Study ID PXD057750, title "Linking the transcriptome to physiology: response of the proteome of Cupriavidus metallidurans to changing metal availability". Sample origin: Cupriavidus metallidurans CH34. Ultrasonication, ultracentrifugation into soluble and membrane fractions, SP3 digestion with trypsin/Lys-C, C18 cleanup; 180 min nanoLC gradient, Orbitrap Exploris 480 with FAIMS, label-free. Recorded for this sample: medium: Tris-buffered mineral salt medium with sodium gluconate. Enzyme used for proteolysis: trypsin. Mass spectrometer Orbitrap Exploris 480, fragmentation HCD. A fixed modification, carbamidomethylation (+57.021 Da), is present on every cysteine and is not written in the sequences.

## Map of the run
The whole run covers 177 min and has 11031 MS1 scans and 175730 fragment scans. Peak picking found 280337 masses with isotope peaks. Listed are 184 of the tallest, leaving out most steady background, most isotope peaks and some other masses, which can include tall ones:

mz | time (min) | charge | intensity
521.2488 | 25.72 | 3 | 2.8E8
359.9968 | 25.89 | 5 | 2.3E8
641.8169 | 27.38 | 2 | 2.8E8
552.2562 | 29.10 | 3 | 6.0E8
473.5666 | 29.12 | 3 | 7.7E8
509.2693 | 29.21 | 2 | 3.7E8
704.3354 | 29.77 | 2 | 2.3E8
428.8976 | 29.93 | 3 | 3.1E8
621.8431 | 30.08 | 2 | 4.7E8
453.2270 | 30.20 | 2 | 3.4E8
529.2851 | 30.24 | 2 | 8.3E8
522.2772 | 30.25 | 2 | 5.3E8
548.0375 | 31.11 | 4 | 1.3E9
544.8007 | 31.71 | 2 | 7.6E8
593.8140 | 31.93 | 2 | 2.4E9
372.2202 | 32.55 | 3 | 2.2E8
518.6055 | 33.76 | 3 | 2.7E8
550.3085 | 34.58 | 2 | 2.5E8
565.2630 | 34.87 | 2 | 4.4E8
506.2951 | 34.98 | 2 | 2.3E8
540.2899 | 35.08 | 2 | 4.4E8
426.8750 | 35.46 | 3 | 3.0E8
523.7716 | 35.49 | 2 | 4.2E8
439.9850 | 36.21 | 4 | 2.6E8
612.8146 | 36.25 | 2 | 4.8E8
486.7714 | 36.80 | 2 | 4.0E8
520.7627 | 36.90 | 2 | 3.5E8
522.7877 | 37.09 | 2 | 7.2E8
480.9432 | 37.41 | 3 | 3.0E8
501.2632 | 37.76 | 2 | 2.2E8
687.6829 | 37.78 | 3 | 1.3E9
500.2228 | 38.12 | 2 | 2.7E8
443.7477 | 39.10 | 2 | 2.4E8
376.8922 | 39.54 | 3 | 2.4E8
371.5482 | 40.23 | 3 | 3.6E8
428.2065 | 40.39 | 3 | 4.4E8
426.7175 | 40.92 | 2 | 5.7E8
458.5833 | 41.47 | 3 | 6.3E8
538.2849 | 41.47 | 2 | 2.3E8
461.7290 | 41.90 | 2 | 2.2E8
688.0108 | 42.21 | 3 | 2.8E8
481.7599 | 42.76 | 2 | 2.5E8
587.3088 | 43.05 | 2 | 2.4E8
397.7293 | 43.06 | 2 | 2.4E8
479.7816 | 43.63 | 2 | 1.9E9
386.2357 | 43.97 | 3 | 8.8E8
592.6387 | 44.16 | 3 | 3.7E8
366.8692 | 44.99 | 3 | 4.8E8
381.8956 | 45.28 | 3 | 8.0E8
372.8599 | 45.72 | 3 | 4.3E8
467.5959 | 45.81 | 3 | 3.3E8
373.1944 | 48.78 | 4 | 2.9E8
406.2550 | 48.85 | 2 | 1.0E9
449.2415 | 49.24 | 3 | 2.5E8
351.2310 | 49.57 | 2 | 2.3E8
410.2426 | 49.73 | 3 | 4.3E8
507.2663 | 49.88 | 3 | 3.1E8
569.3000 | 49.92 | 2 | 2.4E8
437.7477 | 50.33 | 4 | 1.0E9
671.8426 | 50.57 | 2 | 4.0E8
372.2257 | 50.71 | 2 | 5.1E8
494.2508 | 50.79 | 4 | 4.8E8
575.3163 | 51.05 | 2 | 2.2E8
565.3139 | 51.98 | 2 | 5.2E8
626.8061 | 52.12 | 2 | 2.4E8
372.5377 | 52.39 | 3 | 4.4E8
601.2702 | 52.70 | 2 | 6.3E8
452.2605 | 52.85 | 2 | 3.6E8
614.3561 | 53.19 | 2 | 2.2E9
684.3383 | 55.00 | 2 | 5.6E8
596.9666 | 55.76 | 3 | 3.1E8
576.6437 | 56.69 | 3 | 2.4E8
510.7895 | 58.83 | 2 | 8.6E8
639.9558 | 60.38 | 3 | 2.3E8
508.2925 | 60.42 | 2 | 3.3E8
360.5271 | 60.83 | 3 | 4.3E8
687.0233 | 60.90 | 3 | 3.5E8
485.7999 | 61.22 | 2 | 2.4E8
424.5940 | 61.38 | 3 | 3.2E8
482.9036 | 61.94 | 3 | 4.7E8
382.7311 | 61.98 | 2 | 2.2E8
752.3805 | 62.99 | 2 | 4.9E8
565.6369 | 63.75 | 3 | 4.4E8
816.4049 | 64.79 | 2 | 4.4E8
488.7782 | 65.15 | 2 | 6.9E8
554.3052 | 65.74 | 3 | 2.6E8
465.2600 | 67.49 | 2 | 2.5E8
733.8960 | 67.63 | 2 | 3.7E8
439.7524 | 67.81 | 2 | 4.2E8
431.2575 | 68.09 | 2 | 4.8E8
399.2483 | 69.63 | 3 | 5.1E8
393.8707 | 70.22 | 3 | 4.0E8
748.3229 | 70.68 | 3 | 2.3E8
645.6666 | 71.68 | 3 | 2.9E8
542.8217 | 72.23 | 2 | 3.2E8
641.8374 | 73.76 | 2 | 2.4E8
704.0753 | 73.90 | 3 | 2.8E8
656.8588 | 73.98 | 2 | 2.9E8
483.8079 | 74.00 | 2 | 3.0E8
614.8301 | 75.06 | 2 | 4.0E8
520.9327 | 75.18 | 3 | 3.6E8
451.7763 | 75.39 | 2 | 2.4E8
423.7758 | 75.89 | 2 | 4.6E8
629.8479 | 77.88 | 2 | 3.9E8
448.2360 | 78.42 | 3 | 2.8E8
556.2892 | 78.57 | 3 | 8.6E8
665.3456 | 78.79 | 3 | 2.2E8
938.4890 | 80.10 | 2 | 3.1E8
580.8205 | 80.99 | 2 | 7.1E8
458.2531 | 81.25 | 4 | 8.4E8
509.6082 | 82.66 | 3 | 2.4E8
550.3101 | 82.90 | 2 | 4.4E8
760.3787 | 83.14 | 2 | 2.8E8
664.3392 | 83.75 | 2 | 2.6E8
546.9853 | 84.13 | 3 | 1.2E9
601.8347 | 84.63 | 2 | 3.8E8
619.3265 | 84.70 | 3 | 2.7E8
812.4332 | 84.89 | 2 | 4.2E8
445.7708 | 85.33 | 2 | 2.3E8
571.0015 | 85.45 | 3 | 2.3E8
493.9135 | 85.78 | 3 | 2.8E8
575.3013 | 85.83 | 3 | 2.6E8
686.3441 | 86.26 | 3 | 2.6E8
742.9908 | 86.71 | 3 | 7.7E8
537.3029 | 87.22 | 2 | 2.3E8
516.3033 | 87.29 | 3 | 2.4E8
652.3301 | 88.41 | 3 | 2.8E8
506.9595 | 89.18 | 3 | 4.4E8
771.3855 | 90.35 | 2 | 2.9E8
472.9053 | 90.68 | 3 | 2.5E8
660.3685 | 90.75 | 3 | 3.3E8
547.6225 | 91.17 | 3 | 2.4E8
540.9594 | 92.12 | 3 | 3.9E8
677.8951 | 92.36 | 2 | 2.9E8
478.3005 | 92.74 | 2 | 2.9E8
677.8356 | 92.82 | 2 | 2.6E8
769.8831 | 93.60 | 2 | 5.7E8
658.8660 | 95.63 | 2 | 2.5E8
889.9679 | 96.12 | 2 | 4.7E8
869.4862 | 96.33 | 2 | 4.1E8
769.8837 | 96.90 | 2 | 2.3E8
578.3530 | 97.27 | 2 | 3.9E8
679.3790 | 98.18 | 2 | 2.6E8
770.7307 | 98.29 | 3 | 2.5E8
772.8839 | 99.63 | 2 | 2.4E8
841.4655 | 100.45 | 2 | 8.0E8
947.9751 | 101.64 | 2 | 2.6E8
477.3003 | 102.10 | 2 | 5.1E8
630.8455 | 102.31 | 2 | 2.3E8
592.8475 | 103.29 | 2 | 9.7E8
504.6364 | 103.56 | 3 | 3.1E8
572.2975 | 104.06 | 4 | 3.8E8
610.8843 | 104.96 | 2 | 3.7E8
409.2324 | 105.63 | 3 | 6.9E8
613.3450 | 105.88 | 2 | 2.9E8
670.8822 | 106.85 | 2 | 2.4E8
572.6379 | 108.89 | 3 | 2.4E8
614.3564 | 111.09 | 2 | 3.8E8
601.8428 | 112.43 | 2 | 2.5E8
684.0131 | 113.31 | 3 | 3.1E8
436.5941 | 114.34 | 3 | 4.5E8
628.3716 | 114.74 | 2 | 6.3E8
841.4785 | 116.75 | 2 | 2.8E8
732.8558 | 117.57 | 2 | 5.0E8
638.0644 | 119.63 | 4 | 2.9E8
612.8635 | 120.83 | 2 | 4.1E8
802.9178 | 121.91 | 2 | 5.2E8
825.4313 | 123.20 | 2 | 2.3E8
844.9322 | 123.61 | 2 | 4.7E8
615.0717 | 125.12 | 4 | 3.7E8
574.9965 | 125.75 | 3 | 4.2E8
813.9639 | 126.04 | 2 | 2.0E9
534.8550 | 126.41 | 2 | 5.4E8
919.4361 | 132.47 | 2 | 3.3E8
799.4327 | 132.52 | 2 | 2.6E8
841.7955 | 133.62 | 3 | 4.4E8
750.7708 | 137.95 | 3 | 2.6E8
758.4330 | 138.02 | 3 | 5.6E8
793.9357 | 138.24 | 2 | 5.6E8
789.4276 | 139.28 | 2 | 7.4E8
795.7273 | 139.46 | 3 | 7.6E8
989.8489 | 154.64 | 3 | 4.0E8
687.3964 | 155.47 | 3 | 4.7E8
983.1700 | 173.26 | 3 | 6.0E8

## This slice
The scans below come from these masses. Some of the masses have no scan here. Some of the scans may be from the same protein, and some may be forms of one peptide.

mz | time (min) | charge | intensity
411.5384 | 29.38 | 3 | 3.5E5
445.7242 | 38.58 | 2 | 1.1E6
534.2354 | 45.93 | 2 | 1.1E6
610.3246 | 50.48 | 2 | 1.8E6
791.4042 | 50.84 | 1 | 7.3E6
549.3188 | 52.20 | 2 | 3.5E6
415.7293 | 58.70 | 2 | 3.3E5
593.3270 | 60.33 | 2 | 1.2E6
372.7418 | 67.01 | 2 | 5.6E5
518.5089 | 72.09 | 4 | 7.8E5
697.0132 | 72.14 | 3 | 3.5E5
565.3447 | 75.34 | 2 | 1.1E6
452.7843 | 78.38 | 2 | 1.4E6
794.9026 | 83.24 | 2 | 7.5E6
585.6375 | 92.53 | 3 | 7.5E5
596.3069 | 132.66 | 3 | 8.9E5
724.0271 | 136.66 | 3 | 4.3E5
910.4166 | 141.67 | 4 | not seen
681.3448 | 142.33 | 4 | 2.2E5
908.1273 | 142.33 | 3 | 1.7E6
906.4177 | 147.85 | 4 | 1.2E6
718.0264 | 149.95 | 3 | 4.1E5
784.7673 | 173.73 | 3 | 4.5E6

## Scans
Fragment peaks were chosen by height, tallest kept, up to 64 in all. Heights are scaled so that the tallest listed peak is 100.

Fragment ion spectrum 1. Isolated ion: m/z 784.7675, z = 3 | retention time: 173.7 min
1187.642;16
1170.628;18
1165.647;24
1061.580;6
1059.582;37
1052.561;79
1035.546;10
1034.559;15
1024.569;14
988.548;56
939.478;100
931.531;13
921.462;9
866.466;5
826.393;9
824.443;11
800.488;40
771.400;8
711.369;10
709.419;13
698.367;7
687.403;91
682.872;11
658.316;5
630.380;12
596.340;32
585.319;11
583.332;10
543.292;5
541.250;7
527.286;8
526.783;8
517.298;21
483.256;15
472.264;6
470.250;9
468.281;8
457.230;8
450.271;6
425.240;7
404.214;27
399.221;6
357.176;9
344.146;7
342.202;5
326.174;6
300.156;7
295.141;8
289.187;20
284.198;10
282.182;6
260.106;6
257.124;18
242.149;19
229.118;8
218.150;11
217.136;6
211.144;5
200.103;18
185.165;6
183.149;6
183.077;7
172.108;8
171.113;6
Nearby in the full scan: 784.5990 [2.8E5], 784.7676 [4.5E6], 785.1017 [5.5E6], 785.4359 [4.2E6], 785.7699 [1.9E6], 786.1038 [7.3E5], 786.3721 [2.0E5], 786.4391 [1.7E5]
Putative IDs:
1. LPASVQIDDLIQAGMIGLLDAAK | 0.98
Source protein: RNA polymerase sigma factor FliA (fliA, Q1LH02)
Assigned peaks: 218.150 y2 | 289.187 y3 | 404.214 y4 | 517.298 y5 | 630.380 y6 | 687.403 y7 | 800.488 y8 | 931.531 y9 | 988.548 y10 | 1059.582 y11 | 1187.642 y12 | 211.144 b2 | 282.182 b3 | 468.281 b5 | 596.340 b6 | 709.419 b7 | 824.443 b8 | 939.478 b9 | 1052.561 b10 | 1165.647 b11 | 1170.628 y12-NH3 | 585.319 y12-H2O^2 | 450.271 b5-H2O | 921.462 b9-H2O | 1034.559 b10-H2O | 183.149 a2 | 1024.569 a10 | 171.113 internal IG | 172.108 internal QA-CO | 200.103 internal QA | 229.118 internal ID | 242.149 internal QI | 257.124 internal QAG | 260.106 internal AGM | 284.198 internal IGL | 300.156 internal LDA | 342.202 internal DLI | 344.146 internal IDD | 357.176 internal QID | 399.221 internal GLLD | 457.230 internal IDDL | 483.256 internal PASVQ

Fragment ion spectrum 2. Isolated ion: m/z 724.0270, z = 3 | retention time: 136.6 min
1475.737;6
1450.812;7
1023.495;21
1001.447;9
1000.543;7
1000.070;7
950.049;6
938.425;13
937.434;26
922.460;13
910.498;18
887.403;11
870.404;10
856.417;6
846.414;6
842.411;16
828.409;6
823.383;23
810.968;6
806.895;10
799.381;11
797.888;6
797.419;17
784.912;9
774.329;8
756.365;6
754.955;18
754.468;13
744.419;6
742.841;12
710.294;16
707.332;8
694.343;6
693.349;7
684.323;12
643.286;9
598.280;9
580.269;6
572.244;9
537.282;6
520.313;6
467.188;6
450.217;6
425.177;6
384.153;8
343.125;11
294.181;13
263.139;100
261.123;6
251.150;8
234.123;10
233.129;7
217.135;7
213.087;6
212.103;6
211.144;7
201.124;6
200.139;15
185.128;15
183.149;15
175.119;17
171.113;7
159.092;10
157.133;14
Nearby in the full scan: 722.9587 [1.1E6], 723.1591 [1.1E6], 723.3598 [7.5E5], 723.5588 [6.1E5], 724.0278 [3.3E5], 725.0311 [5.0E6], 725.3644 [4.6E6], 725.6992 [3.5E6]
Putative IDs:
1. HLGVTDEANPLTVLMESGMR | 0.90
Source protein: RNA polymerase sigma factor FliA (fliA, Q1LH02)
Assigned peaks: 175.119 y1 | 450.217 y4 | 710.294 y6 | 922.460 y8 | 1023.495 y9 | 251.150 b2 | 823.383 b8 | 937.434 b9

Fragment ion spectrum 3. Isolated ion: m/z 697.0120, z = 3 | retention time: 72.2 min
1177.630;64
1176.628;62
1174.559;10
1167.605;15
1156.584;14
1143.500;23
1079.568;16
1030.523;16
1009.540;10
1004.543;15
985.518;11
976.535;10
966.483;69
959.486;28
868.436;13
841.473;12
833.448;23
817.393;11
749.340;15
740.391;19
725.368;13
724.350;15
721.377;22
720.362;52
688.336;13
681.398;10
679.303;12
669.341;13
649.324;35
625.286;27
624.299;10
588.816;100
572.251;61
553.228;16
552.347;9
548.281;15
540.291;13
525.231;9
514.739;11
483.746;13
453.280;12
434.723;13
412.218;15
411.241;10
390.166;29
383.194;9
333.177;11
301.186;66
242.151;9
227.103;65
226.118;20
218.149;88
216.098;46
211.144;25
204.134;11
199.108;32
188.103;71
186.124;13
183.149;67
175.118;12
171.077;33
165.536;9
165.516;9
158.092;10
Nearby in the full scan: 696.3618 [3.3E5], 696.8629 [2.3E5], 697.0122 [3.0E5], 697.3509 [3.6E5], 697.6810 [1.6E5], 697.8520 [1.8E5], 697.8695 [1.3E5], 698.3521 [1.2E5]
Putative IDs:
1. HRDFLAQCDLLATGTTGGR | 0.99
Source protein: Methylglyoxal synthase (mgsA, Q1LQ98)
Assigned peaks: 175.118 y1 | 548.281 y6 | 649.324 y7 | 720.362 y8 | 833.448 y9 | 669.341 b5 | 740.391 b6 | 868.436 b7 | 434.723 b7^2 | 514.739 b8^2 | 1143.500 b9 | 572.251 b9^2 | 158.092 y1-NH3

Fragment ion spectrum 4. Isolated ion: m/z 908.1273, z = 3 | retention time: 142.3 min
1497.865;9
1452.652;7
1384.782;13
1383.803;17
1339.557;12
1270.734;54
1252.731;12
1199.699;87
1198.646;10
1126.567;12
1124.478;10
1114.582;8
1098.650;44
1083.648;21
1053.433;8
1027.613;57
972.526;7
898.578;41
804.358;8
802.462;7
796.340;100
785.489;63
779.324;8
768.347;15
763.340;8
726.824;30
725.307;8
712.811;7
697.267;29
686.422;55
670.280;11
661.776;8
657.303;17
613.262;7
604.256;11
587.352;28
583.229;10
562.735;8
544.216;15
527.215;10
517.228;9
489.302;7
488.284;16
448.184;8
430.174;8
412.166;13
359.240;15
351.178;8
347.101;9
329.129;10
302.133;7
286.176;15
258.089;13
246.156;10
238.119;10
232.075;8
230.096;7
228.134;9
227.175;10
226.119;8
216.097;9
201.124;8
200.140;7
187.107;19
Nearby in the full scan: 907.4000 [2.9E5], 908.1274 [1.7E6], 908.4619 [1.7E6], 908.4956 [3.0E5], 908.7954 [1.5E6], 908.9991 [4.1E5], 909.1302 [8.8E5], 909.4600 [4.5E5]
Putative IDs:
1. ACDVHNVPCATNLATAELVVVELAR | 0.99
Source protein: Methylglyoxal synthase (mgsA, Q1LQ98)
Assigned peaks: 246.156 y2 | 359.240 y3 | 488.284 y4 | 587.352 y5 | 686.422 y6 | 785.489 y7 | 898.578 y8 | 1027.613 y9 | 1098.650 y10 | 1199.699 y11 | 1270.734 y12 | 1383.803 y13 | 1497.865 y14 | 232.075 b2 | 347.101 b3 | 583.229 b5 | 697.267 b6 | 796.340 b7 | 1053.433 b9 | 527.215 b9^2 | 1124.478 b10 | 562.735 b10^2 | 613.262 b11^2 | 1339.557 b12 | 670.280 b12^2 | 1452.652 b13 | 726.824 b13^2 | 1252.731 y12-H2O | 779.324 b7-NH3 | 604.256 b11-H2O^2 | 661.776 b12-NH3^2 | 804.358 b15-NH3^2 | 768.347 a7 | 200.140 internal NL-CO | 216.097 internal TN | 228.134 internal NL | 230.096 internal PC-CO | 258.089 internal PC | 286.176 internal LAT | 302.133 internal TAE | 329.129 internal PCA | 351.178 internal VHN | 430.174 internal PCAT | 544.216 internal PCATN | 657.303 internal PCATNL

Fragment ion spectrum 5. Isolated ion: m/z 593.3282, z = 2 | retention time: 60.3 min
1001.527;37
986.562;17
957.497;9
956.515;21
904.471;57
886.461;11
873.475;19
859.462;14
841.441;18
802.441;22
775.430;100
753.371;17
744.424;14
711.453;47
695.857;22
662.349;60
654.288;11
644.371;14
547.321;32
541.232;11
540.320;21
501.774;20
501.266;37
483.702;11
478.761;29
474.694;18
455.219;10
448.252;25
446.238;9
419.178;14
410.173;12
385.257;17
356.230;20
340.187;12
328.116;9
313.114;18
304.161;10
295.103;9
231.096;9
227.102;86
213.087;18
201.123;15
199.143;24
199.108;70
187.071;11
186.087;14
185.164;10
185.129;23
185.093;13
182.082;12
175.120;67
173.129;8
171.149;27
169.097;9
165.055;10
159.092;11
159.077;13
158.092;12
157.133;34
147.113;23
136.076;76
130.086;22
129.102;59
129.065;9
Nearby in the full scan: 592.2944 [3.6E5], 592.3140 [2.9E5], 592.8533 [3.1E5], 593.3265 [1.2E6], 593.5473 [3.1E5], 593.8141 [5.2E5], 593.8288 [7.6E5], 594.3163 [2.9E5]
Putative IDs:
1. LAPEIDVTATR | 0.99
Source protein: Protein-arginine rhamnosyltransferase (Rmet_2411, Q1LKN8)
Assigned peaks: 175.120 y1 | 448.252 y4 | 547.321 y5 | 662.349 y6 | 775.430 y7 | 904.471 y8 | 1001.527 y9 | 501.266 y9^2 | 185.129 b2 | 158.092 y1-NH3 | 886.461 y8-H2O | 157.133 a2 | 340.187 internal PEI

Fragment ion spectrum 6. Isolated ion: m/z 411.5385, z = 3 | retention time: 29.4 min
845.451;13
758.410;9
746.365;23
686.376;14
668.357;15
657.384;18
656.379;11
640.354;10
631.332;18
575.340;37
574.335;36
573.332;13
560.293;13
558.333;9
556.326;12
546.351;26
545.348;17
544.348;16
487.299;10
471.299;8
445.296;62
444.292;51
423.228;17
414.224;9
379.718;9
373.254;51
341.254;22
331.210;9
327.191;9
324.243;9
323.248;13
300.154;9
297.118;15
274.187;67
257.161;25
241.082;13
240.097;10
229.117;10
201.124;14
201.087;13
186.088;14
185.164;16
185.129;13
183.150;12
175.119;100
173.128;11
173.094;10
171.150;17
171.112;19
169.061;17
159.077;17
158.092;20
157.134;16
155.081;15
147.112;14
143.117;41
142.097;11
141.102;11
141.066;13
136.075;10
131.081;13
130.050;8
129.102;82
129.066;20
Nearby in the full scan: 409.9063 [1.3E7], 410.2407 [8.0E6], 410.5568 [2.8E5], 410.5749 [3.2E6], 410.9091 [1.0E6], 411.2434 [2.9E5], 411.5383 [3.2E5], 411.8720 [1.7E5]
Putative IDs:
1. LSASQDAFHTR | 0.65
2. anything else | 0.35
Source protein: DUF802 domain-containing protein (Rmet_5081, Q1LD36), if the peptide is right
Assigned peaks: 175.119 y1 | 560.293 y4 | 631.332 y5 | 746.365 y6 | 201.124 b2 | 158.092 y1-NH3 | 173.128 a2

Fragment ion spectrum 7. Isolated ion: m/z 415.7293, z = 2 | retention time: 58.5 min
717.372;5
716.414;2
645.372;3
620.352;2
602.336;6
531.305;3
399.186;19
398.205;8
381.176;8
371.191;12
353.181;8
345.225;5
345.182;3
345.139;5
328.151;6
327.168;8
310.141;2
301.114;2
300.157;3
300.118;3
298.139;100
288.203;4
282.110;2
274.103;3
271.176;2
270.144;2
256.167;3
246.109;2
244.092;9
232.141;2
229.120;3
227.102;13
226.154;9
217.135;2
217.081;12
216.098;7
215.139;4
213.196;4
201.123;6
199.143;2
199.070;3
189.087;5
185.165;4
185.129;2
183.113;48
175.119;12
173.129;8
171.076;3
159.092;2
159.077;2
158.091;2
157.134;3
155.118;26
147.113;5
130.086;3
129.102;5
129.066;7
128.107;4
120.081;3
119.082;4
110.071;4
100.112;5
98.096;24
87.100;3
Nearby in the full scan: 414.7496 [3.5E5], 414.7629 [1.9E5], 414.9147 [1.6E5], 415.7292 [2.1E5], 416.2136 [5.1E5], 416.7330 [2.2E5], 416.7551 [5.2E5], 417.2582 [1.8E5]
Putative IDs:
1. LDAWLGR | 0.90
Source protein: Protein-arginine rhamnosyltransferase (Rmet_2411, Q1LKN8)
Assigned peaks: 175.119 y1 | 232.141 y2 | 345.225 y3 | 531.305 y4 | 602.336 y5 | 717.372 y6 | 229.120 b2 | 300.157 b3 | 158.091 y1-NH3 | 201.123 a2 | 159.092 imm. W

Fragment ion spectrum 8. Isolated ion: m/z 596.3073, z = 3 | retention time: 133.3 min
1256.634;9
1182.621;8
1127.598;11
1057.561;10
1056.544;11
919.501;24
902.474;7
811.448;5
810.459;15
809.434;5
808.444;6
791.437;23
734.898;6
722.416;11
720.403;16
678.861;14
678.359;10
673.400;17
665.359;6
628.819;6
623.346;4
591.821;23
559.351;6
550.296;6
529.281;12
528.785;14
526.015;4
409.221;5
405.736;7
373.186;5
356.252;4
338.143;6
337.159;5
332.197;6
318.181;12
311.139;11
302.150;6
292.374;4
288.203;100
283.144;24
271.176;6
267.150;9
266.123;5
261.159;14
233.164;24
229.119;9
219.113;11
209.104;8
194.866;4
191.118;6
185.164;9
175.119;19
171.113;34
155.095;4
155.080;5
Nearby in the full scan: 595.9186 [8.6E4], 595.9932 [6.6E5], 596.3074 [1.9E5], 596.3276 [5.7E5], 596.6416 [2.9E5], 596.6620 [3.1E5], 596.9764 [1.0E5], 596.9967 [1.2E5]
Putative IDs:
1. YFFFPGFAHGTGGLLR | 0.90
Source protein: Protein-arginine rhamnosyltransferase (Rmet_2411, Q1LKN8)
Assigned peaks: 175.119 y1 | 288.203 y2 | 673.400 y7 | 810.459 y8 | 405.736 y8^2 | 1182.621 y12 | 591.821 y12^2 | 665.359 y13^2 | 311.139 b2 | 271.176 y2-NH3 | 283.144 a2 | 266.123 internal AHG | 302.150 internal FPG | 373.186 internal PGFA
Probable second peptide in the scan: VAFLVEAHQAGIFDIR (3+), giving 171.113 b2 | 318.181 b3 | 550.296 y4 | 720.403 y6 | 791.437 y7 | 919.501 y8 | 1127.598 y10 | 1256.634 y11

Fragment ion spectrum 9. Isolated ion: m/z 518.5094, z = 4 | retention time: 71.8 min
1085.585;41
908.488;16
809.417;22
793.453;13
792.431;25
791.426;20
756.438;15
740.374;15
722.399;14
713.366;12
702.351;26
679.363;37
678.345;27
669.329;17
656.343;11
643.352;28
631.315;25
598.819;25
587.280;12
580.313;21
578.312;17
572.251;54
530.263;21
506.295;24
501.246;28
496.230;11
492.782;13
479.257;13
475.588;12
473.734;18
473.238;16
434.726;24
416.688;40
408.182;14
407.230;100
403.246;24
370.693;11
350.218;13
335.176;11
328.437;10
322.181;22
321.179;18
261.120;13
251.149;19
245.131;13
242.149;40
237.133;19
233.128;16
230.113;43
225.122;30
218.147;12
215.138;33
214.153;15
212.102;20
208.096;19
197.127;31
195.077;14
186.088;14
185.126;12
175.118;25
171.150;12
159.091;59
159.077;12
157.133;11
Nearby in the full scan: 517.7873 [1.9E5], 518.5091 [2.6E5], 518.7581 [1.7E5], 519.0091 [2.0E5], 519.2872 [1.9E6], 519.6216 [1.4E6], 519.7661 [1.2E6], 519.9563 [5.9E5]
Putative IDs:
1. HRDFLAQCDLLATGT[Dehydrated]TGGR | 0.45
2. HRDFLAQCDLLATGTT[Dehydrated]GGR | 0.45
3. anything else | 0.10
The fragments leave the site open.
Source protein: Methylglyoxal synthase (mgsA, Q1LQ98)
Assigned peaks for the leading candidate: 175.118 y1 | 473.238 y5 | 530.263 y6 | 631.315 y7 | 702.351 y8 | 335.176 b5^2 | 740.374 b6 | 370.693 b6^2 | 434.726 b7^2 | 572.251 b9^2

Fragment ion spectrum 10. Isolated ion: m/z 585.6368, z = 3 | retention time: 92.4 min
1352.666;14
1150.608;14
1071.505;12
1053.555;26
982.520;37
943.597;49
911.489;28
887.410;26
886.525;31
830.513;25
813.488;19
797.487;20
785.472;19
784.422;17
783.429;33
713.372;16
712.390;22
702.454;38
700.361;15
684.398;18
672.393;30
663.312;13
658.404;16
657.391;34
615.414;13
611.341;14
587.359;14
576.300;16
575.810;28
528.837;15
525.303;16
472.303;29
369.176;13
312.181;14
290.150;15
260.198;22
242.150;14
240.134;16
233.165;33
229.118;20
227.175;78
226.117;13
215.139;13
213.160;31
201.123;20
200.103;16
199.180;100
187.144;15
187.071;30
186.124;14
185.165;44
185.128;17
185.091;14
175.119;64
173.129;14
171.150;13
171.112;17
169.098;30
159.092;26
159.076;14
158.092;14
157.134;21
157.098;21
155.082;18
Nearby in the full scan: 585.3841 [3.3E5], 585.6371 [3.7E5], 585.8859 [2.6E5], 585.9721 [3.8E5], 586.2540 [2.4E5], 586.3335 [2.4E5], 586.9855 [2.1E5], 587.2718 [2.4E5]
Putative IDs:
1. AAFLDSPAAQATLWHR | 0.99
Source protein: Protein-arginine rhamnosyltransferase (Rmet_2411, Q1LKN8)
Assigned peaks: 175.119 y1 | 312.181 y2 | 611.341 y4 | 712.390 y5 | 783.429 y6 | 911.489 y7 | 982.520 y8 | 1053.555 y9 | 1150.608 y10 | 575.810 y10^2 | 1352.666 y12 | 290.150 b3 | 158.092 y1-NH3 | 240.134 internal PAA | 159.092 imm. W

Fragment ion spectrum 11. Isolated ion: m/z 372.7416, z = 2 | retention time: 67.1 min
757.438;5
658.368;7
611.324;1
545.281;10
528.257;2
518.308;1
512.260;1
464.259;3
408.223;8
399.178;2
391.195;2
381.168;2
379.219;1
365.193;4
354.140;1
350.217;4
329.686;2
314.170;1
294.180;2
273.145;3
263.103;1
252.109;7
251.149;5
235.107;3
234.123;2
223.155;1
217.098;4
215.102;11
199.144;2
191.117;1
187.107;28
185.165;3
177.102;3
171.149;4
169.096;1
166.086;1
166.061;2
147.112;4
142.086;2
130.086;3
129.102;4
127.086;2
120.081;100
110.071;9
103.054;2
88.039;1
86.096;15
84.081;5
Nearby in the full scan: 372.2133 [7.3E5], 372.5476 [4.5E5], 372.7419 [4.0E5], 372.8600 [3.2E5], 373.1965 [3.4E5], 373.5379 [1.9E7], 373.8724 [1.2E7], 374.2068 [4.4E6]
Putative IDs: none found

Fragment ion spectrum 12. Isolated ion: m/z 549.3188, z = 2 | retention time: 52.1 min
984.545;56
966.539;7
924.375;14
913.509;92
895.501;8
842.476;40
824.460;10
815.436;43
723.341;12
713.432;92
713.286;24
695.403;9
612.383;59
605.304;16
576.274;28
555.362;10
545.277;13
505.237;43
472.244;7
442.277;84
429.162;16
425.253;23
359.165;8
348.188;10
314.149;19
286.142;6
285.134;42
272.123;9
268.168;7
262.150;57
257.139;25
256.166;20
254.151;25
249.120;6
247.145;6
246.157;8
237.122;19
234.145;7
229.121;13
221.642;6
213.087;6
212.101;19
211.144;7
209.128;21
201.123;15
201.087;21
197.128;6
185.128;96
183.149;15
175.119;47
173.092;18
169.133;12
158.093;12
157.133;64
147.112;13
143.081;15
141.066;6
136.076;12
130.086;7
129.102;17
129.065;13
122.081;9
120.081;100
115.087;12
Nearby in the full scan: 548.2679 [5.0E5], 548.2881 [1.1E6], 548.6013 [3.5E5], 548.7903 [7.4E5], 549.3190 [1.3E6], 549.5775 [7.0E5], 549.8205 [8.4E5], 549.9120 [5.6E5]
Putative IDs:
1. IAAETGLPVAR | 0.99
Source protein: Methylglyoxal synthase (mgsA, Q1LQ98)
Assigned peaks: 175.119 y1 | 246.157 y2 | 442.277 y4 | 555.362 y5 | 612.383 y6 | 713.432 y7 | 842.476 y8 | 913.509 y9 | 984.545 y10 | 185.128 b2 | 256.166 b3 | 158.093 y1-NH3 | 425.253 y4-NH3 | 824.460 y8-H2O | 895.501 y9-H2O | 966.539 y10-H2O | 157.133 a2 | 115.087 internal AA-CO | 143.081 internal AA | 169.133 internal PV-CO | 173.092 internal AE-CO | 183.149 internal LP-CO | 197.128 internal PV | 201.087 internal AE | 211.144 internal LP | 268.168 internal GLP | 272.123 internal AAE

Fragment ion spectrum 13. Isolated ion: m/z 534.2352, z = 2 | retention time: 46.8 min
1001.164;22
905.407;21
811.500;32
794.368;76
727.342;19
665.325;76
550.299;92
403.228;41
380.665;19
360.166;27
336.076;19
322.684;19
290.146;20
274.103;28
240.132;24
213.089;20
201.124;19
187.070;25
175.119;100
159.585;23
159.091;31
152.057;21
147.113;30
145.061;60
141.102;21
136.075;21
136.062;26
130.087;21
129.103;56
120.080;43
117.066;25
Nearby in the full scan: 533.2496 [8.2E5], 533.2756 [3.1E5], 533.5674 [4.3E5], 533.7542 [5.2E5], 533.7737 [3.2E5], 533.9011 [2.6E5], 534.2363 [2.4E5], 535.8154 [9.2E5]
Putative IDs:
1. SGEEDFLDR | 0.99
Source protein: RNA polymerase sigma factor FliA (fliA, Q1LH02)
Assigned peaks: 175.119 y1 | 290.146 y2 | 403.228 y3 | 550.299 y4 | 665.325 y5 | 794.368 y6 | 145.061 b2 | 274.103 b3 | 905.407 y7-H2O | 117.066 a2 | 187.070 internal GE | 120.080 imm. F

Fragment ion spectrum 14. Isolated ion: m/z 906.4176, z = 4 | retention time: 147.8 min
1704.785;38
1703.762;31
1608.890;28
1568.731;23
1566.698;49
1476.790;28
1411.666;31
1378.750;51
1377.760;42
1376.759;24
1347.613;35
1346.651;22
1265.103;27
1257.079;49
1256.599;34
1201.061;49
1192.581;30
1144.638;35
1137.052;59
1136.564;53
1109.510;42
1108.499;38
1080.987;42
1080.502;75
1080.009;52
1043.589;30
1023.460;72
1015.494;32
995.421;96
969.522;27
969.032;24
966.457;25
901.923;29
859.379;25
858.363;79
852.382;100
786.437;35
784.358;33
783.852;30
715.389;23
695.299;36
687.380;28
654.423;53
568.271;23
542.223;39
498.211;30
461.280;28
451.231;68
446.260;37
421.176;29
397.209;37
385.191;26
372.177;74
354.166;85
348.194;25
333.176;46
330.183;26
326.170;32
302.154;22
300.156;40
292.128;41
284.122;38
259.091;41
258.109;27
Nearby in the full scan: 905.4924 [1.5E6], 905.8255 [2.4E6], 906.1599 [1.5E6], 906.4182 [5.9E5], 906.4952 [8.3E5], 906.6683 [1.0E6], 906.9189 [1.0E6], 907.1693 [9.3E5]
Putative IDs:
1. ELEMGLEEYQELLNEVHGCQLLHYEDFER | 0.99
Source protein: RNA polymerase sigma factor FliA (fliA, Q1LH02)
Assigned peaks: 451.231 y3 | 695.299 y5 | 858.363 y6 | 995.421 y7 | 498.211 y7^2 | 1108.499 y8 | 1566.698 y12 | 783.852 y12^2 | 1703.762 y13 | 852.382 y13^2 | 901.923 y14^2 | 1023.460 y16^2 | 1080.009 y17^2 | 1201.061 y19^2 | 1265.103 y20^2 | 372.177 b3 | 421.176 y6-NH3^2 | 354.166 b3-H2O | 542.223 b5-H2O | 784.358 b7-H2O | 258.109 internal QE | 259.091 internal EE | 292.128 internal YQ | 300.156 internal GLE | 302.154 internal MGL | 1080.502 y17^2 isotope | 1109.510 y8 isotope

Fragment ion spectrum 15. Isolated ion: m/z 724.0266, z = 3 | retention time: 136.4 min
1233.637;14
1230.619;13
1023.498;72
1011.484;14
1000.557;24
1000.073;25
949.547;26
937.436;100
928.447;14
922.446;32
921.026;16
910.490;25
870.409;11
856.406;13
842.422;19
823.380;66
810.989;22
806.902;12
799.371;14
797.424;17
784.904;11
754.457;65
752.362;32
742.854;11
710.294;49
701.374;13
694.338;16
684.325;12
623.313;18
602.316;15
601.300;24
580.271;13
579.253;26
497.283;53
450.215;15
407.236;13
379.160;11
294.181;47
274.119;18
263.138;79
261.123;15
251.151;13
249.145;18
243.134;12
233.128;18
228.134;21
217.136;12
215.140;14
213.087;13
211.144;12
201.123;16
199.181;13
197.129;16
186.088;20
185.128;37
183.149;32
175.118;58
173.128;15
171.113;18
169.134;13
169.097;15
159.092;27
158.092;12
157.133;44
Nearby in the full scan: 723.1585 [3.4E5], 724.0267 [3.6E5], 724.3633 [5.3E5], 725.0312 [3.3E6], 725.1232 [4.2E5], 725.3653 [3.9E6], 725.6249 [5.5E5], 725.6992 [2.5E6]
Same precursor as scan 2 and at about the same time. Shared peaks include scan 2's b2, b8, b9, y1, y4, y6, y8 and y9.
Putative IDs:
1. HLGVTDEANPLTVLMESGMR | 0.99
Source protein: RNA polymerase sigma factor FliA (fliA, Q1LH02)
Assigned peaks: 175.118 y1 | 450.215 y4 | 579.253 y5 | 710.294 y6 | 922.446 y8 | 1023.498 y9 | 1233.637 y11 | 251.151 b2 | 407.236 b4 | 623.313 b6 | 752.362 b7 | 823.380 b8 | 937.436 b9 | 158.092 y1-NH3 | 1230.619 b12-H2O

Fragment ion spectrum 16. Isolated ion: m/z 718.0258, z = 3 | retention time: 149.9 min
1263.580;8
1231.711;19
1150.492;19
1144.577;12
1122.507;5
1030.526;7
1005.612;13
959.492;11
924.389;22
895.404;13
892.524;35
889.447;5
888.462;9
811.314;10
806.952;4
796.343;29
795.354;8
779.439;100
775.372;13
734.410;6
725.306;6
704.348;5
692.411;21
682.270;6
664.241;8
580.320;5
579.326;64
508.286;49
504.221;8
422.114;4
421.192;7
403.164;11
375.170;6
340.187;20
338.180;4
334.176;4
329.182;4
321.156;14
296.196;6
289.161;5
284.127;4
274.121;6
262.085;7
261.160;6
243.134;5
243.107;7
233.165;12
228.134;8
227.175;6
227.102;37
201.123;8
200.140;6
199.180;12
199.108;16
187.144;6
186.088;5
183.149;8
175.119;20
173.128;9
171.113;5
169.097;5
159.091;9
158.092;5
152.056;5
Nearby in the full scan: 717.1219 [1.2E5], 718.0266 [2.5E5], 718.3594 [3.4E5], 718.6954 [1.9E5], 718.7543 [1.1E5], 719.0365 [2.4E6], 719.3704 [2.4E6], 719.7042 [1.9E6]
Putative IDs:
1. [Gln->pyro-Glu]-QLQHLGDLAANLVAFCENR | 0.99
Source protein: Protein-arginine rhamnosyltransferase (Rmet_2411, Q1LKN8)
Assigned peaks: 175.119 y1 | 289.161 y2 | 725.306 y5 | 796.343 y6 | 895.404 y7 | 775.372 b7 | 888.462 b8 | 959.492 b9 | 1030.526 b10 | 1144.577 b11 | 158.092 y1-NH3

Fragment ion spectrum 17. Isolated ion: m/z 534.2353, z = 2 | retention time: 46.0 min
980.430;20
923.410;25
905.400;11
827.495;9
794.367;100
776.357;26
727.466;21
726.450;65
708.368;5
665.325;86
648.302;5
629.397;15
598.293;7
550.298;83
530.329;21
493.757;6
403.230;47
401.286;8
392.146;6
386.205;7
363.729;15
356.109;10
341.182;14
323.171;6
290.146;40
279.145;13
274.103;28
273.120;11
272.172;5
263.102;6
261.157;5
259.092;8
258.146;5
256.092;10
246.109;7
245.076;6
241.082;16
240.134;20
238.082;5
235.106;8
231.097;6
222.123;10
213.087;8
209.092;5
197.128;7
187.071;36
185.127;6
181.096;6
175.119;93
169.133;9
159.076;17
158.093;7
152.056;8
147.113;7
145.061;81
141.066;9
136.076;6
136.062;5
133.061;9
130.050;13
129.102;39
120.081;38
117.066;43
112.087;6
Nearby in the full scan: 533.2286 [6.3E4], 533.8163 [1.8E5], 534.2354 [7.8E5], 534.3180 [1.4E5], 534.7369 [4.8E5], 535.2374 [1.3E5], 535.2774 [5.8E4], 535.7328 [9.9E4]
The same precursor as scan 13. The peaks in common include scan 13's b2, b3, y1, y2, y3, y4, y5 and y6.
Putative IDs:
1. SGEEDFLDR | 0.99
Source protein: RNA polymerase sigma factor FliA (fliA, Q1LH02)
Assigned peaks: 175.119 y1 | 290.146 y2 | 403.230 y3 | 550.298 y4 | 665.325 y5 | 794.367 y6 | 923.410 y7 | 980.430 y8 | 145.061 b2 | 274.103 b3 | 158.093 y1-NH3 | 273.120 y2-NH3 | 386.205 y3-NH3 | 648.302 y5-NH3 | 776.357 y6-H2O | 905.400 y7-H2O | 256.092 b3-H2O | 117.066 a2 | 246.109 a3 | 159.076 internal GE-CO | 187.071 internal GE | 231.097 internal EE-CO | 235.106 internal DF-CO | 241.082 internal EE-H2O | 245.076 internal ED | 259.092 internal EE | 261.157 internal FL | 263.102 internal DF | 392.146 internal EDF | 112.087 imm. R-NH3 | 120.081 imm. F

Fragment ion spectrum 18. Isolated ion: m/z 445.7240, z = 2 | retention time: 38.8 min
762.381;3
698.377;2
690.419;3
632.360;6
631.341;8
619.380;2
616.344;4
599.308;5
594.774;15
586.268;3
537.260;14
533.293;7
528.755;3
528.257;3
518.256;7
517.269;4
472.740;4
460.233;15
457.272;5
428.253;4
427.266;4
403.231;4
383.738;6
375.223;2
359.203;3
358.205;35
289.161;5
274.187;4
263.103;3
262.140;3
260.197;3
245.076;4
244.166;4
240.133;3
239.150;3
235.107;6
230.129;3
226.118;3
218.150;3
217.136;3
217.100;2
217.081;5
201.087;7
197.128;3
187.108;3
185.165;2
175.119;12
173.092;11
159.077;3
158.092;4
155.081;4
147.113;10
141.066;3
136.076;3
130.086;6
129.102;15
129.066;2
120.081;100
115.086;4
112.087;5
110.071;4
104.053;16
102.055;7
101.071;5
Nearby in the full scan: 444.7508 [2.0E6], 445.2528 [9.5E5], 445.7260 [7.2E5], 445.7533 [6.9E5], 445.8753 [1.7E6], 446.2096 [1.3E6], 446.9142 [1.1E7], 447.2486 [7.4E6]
Putative IDs:
1. GAMLDEVR | 0.90
Source protein: RNA polymerase sigma factor FliA (fliA, Q1LH02)
Assigned peaks: 175.119 y1 | 274.187 y2 | 403.231 y3 | 518.256 y4 | 631.341 y5 | 762.381 y6 | 129.066 b2 | 158.092 y1-NH3 | 101.071 a2 | 102.055 imm. E | 104.053 imm. M | 112.087 imm. R-NH3

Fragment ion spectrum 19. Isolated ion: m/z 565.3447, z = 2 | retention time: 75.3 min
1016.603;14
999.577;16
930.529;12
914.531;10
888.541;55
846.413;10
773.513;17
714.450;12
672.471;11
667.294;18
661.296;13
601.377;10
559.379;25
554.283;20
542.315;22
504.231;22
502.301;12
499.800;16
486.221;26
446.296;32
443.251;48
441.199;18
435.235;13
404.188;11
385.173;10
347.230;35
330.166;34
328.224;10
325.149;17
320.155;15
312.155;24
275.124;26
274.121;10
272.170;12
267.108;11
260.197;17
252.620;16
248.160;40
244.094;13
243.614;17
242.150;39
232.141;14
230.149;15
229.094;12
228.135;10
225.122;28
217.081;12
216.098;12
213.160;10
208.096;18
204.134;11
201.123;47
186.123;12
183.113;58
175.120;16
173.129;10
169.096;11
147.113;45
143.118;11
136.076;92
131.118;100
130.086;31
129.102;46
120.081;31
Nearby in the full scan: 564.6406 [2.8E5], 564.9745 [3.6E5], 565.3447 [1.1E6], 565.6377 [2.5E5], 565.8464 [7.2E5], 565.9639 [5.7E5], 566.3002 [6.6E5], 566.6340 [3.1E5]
Putative IDs:
1. LQDTLLVVTK | 0.99
Source protein: Extra-cytoplasmic solute receptor, uncharacterized protein UPF0065 (bug, Q1LF70)
Assigned peaks: 147.113 y1 | 248.160 y2 | 347.230 y3 | 446.296 y4 | 559.379 y5 | 672.471 y6 | 773.513 y7 | 888.541 y8 | 1016.603 y9 | 242.150 b2 | 129.102 y1-H2O | 130.086 y1-NH3 | 230.149 y2-H2O | 328.224 y6-NH3^2 | 999.577 y9-NH3 | 499.800 y9-H2O^2 | 225.122 b2-NH3 | 441.199 b4-NH3 | 554.283 b5-NH3 | 312.155 internal DTL-H2O | 330.166 internal DTL | 443.251 internal DTLL

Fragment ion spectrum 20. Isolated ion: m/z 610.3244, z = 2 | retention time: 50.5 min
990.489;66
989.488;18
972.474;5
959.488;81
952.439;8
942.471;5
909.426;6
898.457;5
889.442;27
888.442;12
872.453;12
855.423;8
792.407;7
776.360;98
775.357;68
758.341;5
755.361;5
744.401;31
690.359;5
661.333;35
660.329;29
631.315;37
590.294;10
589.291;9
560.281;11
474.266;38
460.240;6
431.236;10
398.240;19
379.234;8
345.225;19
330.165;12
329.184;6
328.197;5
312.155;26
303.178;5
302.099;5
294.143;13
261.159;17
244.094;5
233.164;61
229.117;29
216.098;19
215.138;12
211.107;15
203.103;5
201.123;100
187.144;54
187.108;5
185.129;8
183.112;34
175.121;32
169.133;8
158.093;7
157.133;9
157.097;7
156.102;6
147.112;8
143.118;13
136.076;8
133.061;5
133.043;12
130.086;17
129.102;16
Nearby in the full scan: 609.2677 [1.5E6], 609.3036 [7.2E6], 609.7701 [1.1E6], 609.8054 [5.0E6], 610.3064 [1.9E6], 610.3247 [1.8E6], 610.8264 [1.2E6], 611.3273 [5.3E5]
Putative IDs:
1. FISQLAEQGAR | 0.99
Source protein: Extra-cytoplasmic solute receptor, uncharacterized protein UPF0065 (bug, Q1LF70)
Assigned peaks: 175.121 y1 | 303.178 y3 | 431.236 y4 | 560.281 y5 | 631.315 y6 | 744.401 y7 | 872.453 y8 | 959.488 y9 | 261.159 b2 | 158.093 y1-NH3 | 855.423 y8-NH3 | 942.471 y9-NH3 | 233.164 a2 | 329.184 internal ISQ

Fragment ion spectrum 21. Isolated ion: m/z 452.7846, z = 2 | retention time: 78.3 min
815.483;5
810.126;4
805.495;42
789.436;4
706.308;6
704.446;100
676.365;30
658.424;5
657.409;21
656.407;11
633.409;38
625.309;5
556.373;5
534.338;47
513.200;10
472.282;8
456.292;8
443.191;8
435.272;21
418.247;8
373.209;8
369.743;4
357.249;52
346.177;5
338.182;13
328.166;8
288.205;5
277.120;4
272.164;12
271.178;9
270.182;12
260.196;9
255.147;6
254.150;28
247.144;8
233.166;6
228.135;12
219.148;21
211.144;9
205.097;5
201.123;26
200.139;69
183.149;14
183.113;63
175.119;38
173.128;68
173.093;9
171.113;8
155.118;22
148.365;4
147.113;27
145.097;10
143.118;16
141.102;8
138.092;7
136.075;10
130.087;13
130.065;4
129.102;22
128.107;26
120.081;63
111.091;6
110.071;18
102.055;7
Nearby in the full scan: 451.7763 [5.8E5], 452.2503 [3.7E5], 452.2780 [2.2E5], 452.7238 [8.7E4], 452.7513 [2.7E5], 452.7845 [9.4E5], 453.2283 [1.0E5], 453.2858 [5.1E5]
Putative IDs:
1. VTAVVFLR | 0.99
Source protein: Methylglyoxal synthase (mgsA, Q1LQ98)
Assigned peaks: 175.119 y1 | 288.205 y2 | 435.272 y3 | 534.338 y4 | 633.409 y5 | 704.446 y6 | 805.495 y7 | 201.123 b2 | 272.164 b3 | 271.178 y2-NH3 | 418.247 y3-NH3 | 183.113 b2-H2O | 254.150 b3-H2O | 173.128 a2 | 143.118 internal AV-CO | 145.097 internal TA-CO | 171.113 internal AV | 173.093 internal TA | 219.148 internal VF-CO | 247.144 internal VF | 270.182 internal AVV | 120.081 imm. F

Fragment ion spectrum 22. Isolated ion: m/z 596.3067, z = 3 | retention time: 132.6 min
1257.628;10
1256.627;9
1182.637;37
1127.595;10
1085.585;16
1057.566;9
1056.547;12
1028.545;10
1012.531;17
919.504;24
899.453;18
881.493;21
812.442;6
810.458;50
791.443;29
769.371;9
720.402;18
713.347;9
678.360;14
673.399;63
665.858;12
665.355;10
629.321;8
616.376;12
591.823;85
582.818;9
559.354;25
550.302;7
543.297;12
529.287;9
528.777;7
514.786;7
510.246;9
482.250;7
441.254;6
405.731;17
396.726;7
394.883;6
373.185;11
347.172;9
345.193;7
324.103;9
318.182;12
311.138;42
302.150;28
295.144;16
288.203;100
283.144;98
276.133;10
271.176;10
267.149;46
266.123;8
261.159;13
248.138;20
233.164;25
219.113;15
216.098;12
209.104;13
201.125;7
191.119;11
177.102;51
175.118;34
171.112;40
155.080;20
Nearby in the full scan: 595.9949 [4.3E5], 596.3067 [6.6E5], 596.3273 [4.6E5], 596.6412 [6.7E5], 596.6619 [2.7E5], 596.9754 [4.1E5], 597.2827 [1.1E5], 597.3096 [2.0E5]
Same precursor as scan 8. Recurring here: that scan's y1, y2, y7, y8, y8^2, y12, y12^2 and y13^2.
Putative IDs:
1. YFFFPGFAHGTGGLLR | 0.98
Source protein: Protein-arginine rhamnosyltransferase (Rmet_2411, Q1LKN8)
Assigned peaks: 175.118 y1 | 288.203 y2 | 616.376 y6 | 673.399 y7 | 810.458 y8 | 405.731 y8^2 | 881.493 y9 | 441.254 y9^2 | 514.786 y10^2 | 1085.585 y11 | 543.297 y11^2 | 1182.637 y12 | 591.823 y12^2 | 665.355 y13^2 | 311.138 b2 | 271.176 y2-NH3 | 396.726 y8-H2O^2 | 582.818 y12-H2O^2 | 283.144 a2 | 155.080 internal PG | 191.119 internal FA-CO | 209.104 internal AH | 216.098 internal GTG | 219.113 internal FA | 266.123 internal AHG | 267.149 internal FF-CO | 276.133 internal GFA | 295.144 internal FF | 302.150 internal FPG | 373.185 internal PGFA | 510.246 internal PGFAH | 665.858 y13^2 isotope
Probable second peptide in the scan: VAFLVEAHQAGIFDIR (3+), giving 171.112 b2 | 318.182 b3 | 550.302 y4 | 720.402 y6 | 791.443 y7 | 919.504 y8 | 1127.595 y10

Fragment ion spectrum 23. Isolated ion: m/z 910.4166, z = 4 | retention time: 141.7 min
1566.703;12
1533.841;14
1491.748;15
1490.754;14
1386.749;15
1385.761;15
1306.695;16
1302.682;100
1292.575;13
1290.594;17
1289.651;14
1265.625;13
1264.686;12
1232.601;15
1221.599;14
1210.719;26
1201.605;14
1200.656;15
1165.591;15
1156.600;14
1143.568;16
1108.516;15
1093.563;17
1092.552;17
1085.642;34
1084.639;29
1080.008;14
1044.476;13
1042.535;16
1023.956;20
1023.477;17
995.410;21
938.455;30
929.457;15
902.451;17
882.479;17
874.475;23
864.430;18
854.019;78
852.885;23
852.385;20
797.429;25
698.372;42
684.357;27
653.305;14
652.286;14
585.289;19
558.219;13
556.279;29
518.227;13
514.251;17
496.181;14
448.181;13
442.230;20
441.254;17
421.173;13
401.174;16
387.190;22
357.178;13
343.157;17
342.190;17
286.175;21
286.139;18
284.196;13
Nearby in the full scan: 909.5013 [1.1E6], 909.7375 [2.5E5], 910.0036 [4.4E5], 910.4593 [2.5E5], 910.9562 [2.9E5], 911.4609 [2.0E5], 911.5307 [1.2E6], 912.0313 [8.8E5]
Relative to scan 14, this peptide measures about 16.00 Da heavier. Shared peaks include scan 14's y7, y8, y12, y13^2, y16^2 and y17^2.
Putative IDs:
1. ELEM[Oxidation]GLEEYQELLNEVHGCQLLHYEDFER | 0.90
Source protein: RNA polymerase sigma factor FliA (fliA, Q1LH02)
Assigned peaks: 995.410 y7 | 1108.516 y8 | 1221.599 y9 | 1566.703 y12 | 852.385 y13^2 | 1023.477 y16^2 | 1080.008 y17^2 | 421.173 y6-NH3^2 | 558.219 b5-H2O | 852.885 y13^2 isotope

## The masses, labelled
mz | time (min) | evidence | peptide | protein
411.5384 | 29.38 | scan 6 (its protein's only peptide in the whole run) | LSASQDAFHTR (uncertain) | DUF802 domain-containing protein (Q1LD36), if the peptide is right (rests on one peptide)
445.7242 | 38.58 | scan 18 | GAMLDEVR | fliA
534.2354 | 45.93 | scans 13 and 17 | SGEEDFLDR | fliA
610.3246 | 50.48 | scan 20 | FISQLAEQGAR | bug
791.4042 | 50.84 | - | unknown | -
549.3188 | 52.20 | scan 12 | IAAETGLPVAR | mgsA
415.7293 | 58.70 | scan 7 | LDAWLGR | Protein-arginine rhamnosyltransferase (Q1LKN8)
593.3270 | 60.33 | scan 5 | LAPEIDVTATR | Protein-arginine rhamnosyltransferase (Q1LKN8)
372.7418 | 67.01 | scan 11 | unknown | -
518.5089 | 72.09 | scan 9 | HRDFLAQCDLLATGT[Dehydrated]TGGR (site uncertain) | mgsA
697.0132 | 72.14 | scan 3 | HRDFLAQCDLLATGTTGGR | mgsA
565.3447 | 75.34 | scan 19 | LQDTLLVVTK | bug
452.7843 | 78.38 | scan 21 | VTAVVFLR | mgsA
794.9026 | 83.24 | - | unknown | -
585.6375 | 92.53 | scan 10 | AAFLDSPAAQATLWHR | Protein-arginine rhamnosyltransferase (Q1LKN8)
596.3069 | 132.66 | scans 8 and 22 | YFFFPGFAHGTGGLLR | Protein-arginine rhamnosyltransferase (Q1LKN8)
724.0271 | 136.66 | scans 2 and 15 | HLGVTDEANPLTVLMESGMR | fliA
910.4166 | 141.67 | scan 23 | ELEM[Oxidation]GLEEYQELLNEVHGCQLLHYEDFER | fliA
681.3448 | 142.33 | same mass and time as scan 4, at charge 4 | ACDVHNVPCATNLATAELVVVELAR | mgsA
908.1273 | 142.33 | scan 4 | ACDVHNVPCATNLATAELVVVELAR | mgsA
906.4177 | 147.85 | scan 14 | ELEMGLEEYQELLNEVHGCQLLHYEDFER | fliA
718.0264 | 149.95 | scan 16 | [Gln->pyro-Glu]-QLQHLGDLAANLVAFCENR | Protein-arginine rhamnosyltransferase (Q1LKN8)
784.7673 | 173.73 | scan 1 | LPASVQIDDLIQAGMIGLLDAAK | fliA

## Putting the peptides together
- Scans 1, 2, 13, 14, 15, 17, 18 and 23: 5 peptides of RNA polymerase sigma factor FliA (fliA, Q1LH02). These scans cover residues 32-54, 74-81 and 120-177 of its 238 residues.
- Scans 3, 4, 9, 12 and 21: 4 peptides of Methylglyoxal synthase (mgsA, Q1LQ98). These scans cover residues 26-55, 76-83 and 101-125 of its 140 residues.
- Scans 5, 7, 8, 10, 16 and 22: 5 peptides of Protein-arginine rhamnosyltransferase (Rmet_2411, Q1LKN8). These scans cover residues 50-60, 143-158, 167-182, 307-313 and 363-381 of its 383 residues.
- Scans 19 and 20: 2 peptides of Extra-cytoplasmic solute receptor, uncharacterized protein UPF0065 (bug, Q1LF70). These scans cover residues 265-274 and 278-288 of its 320 residues.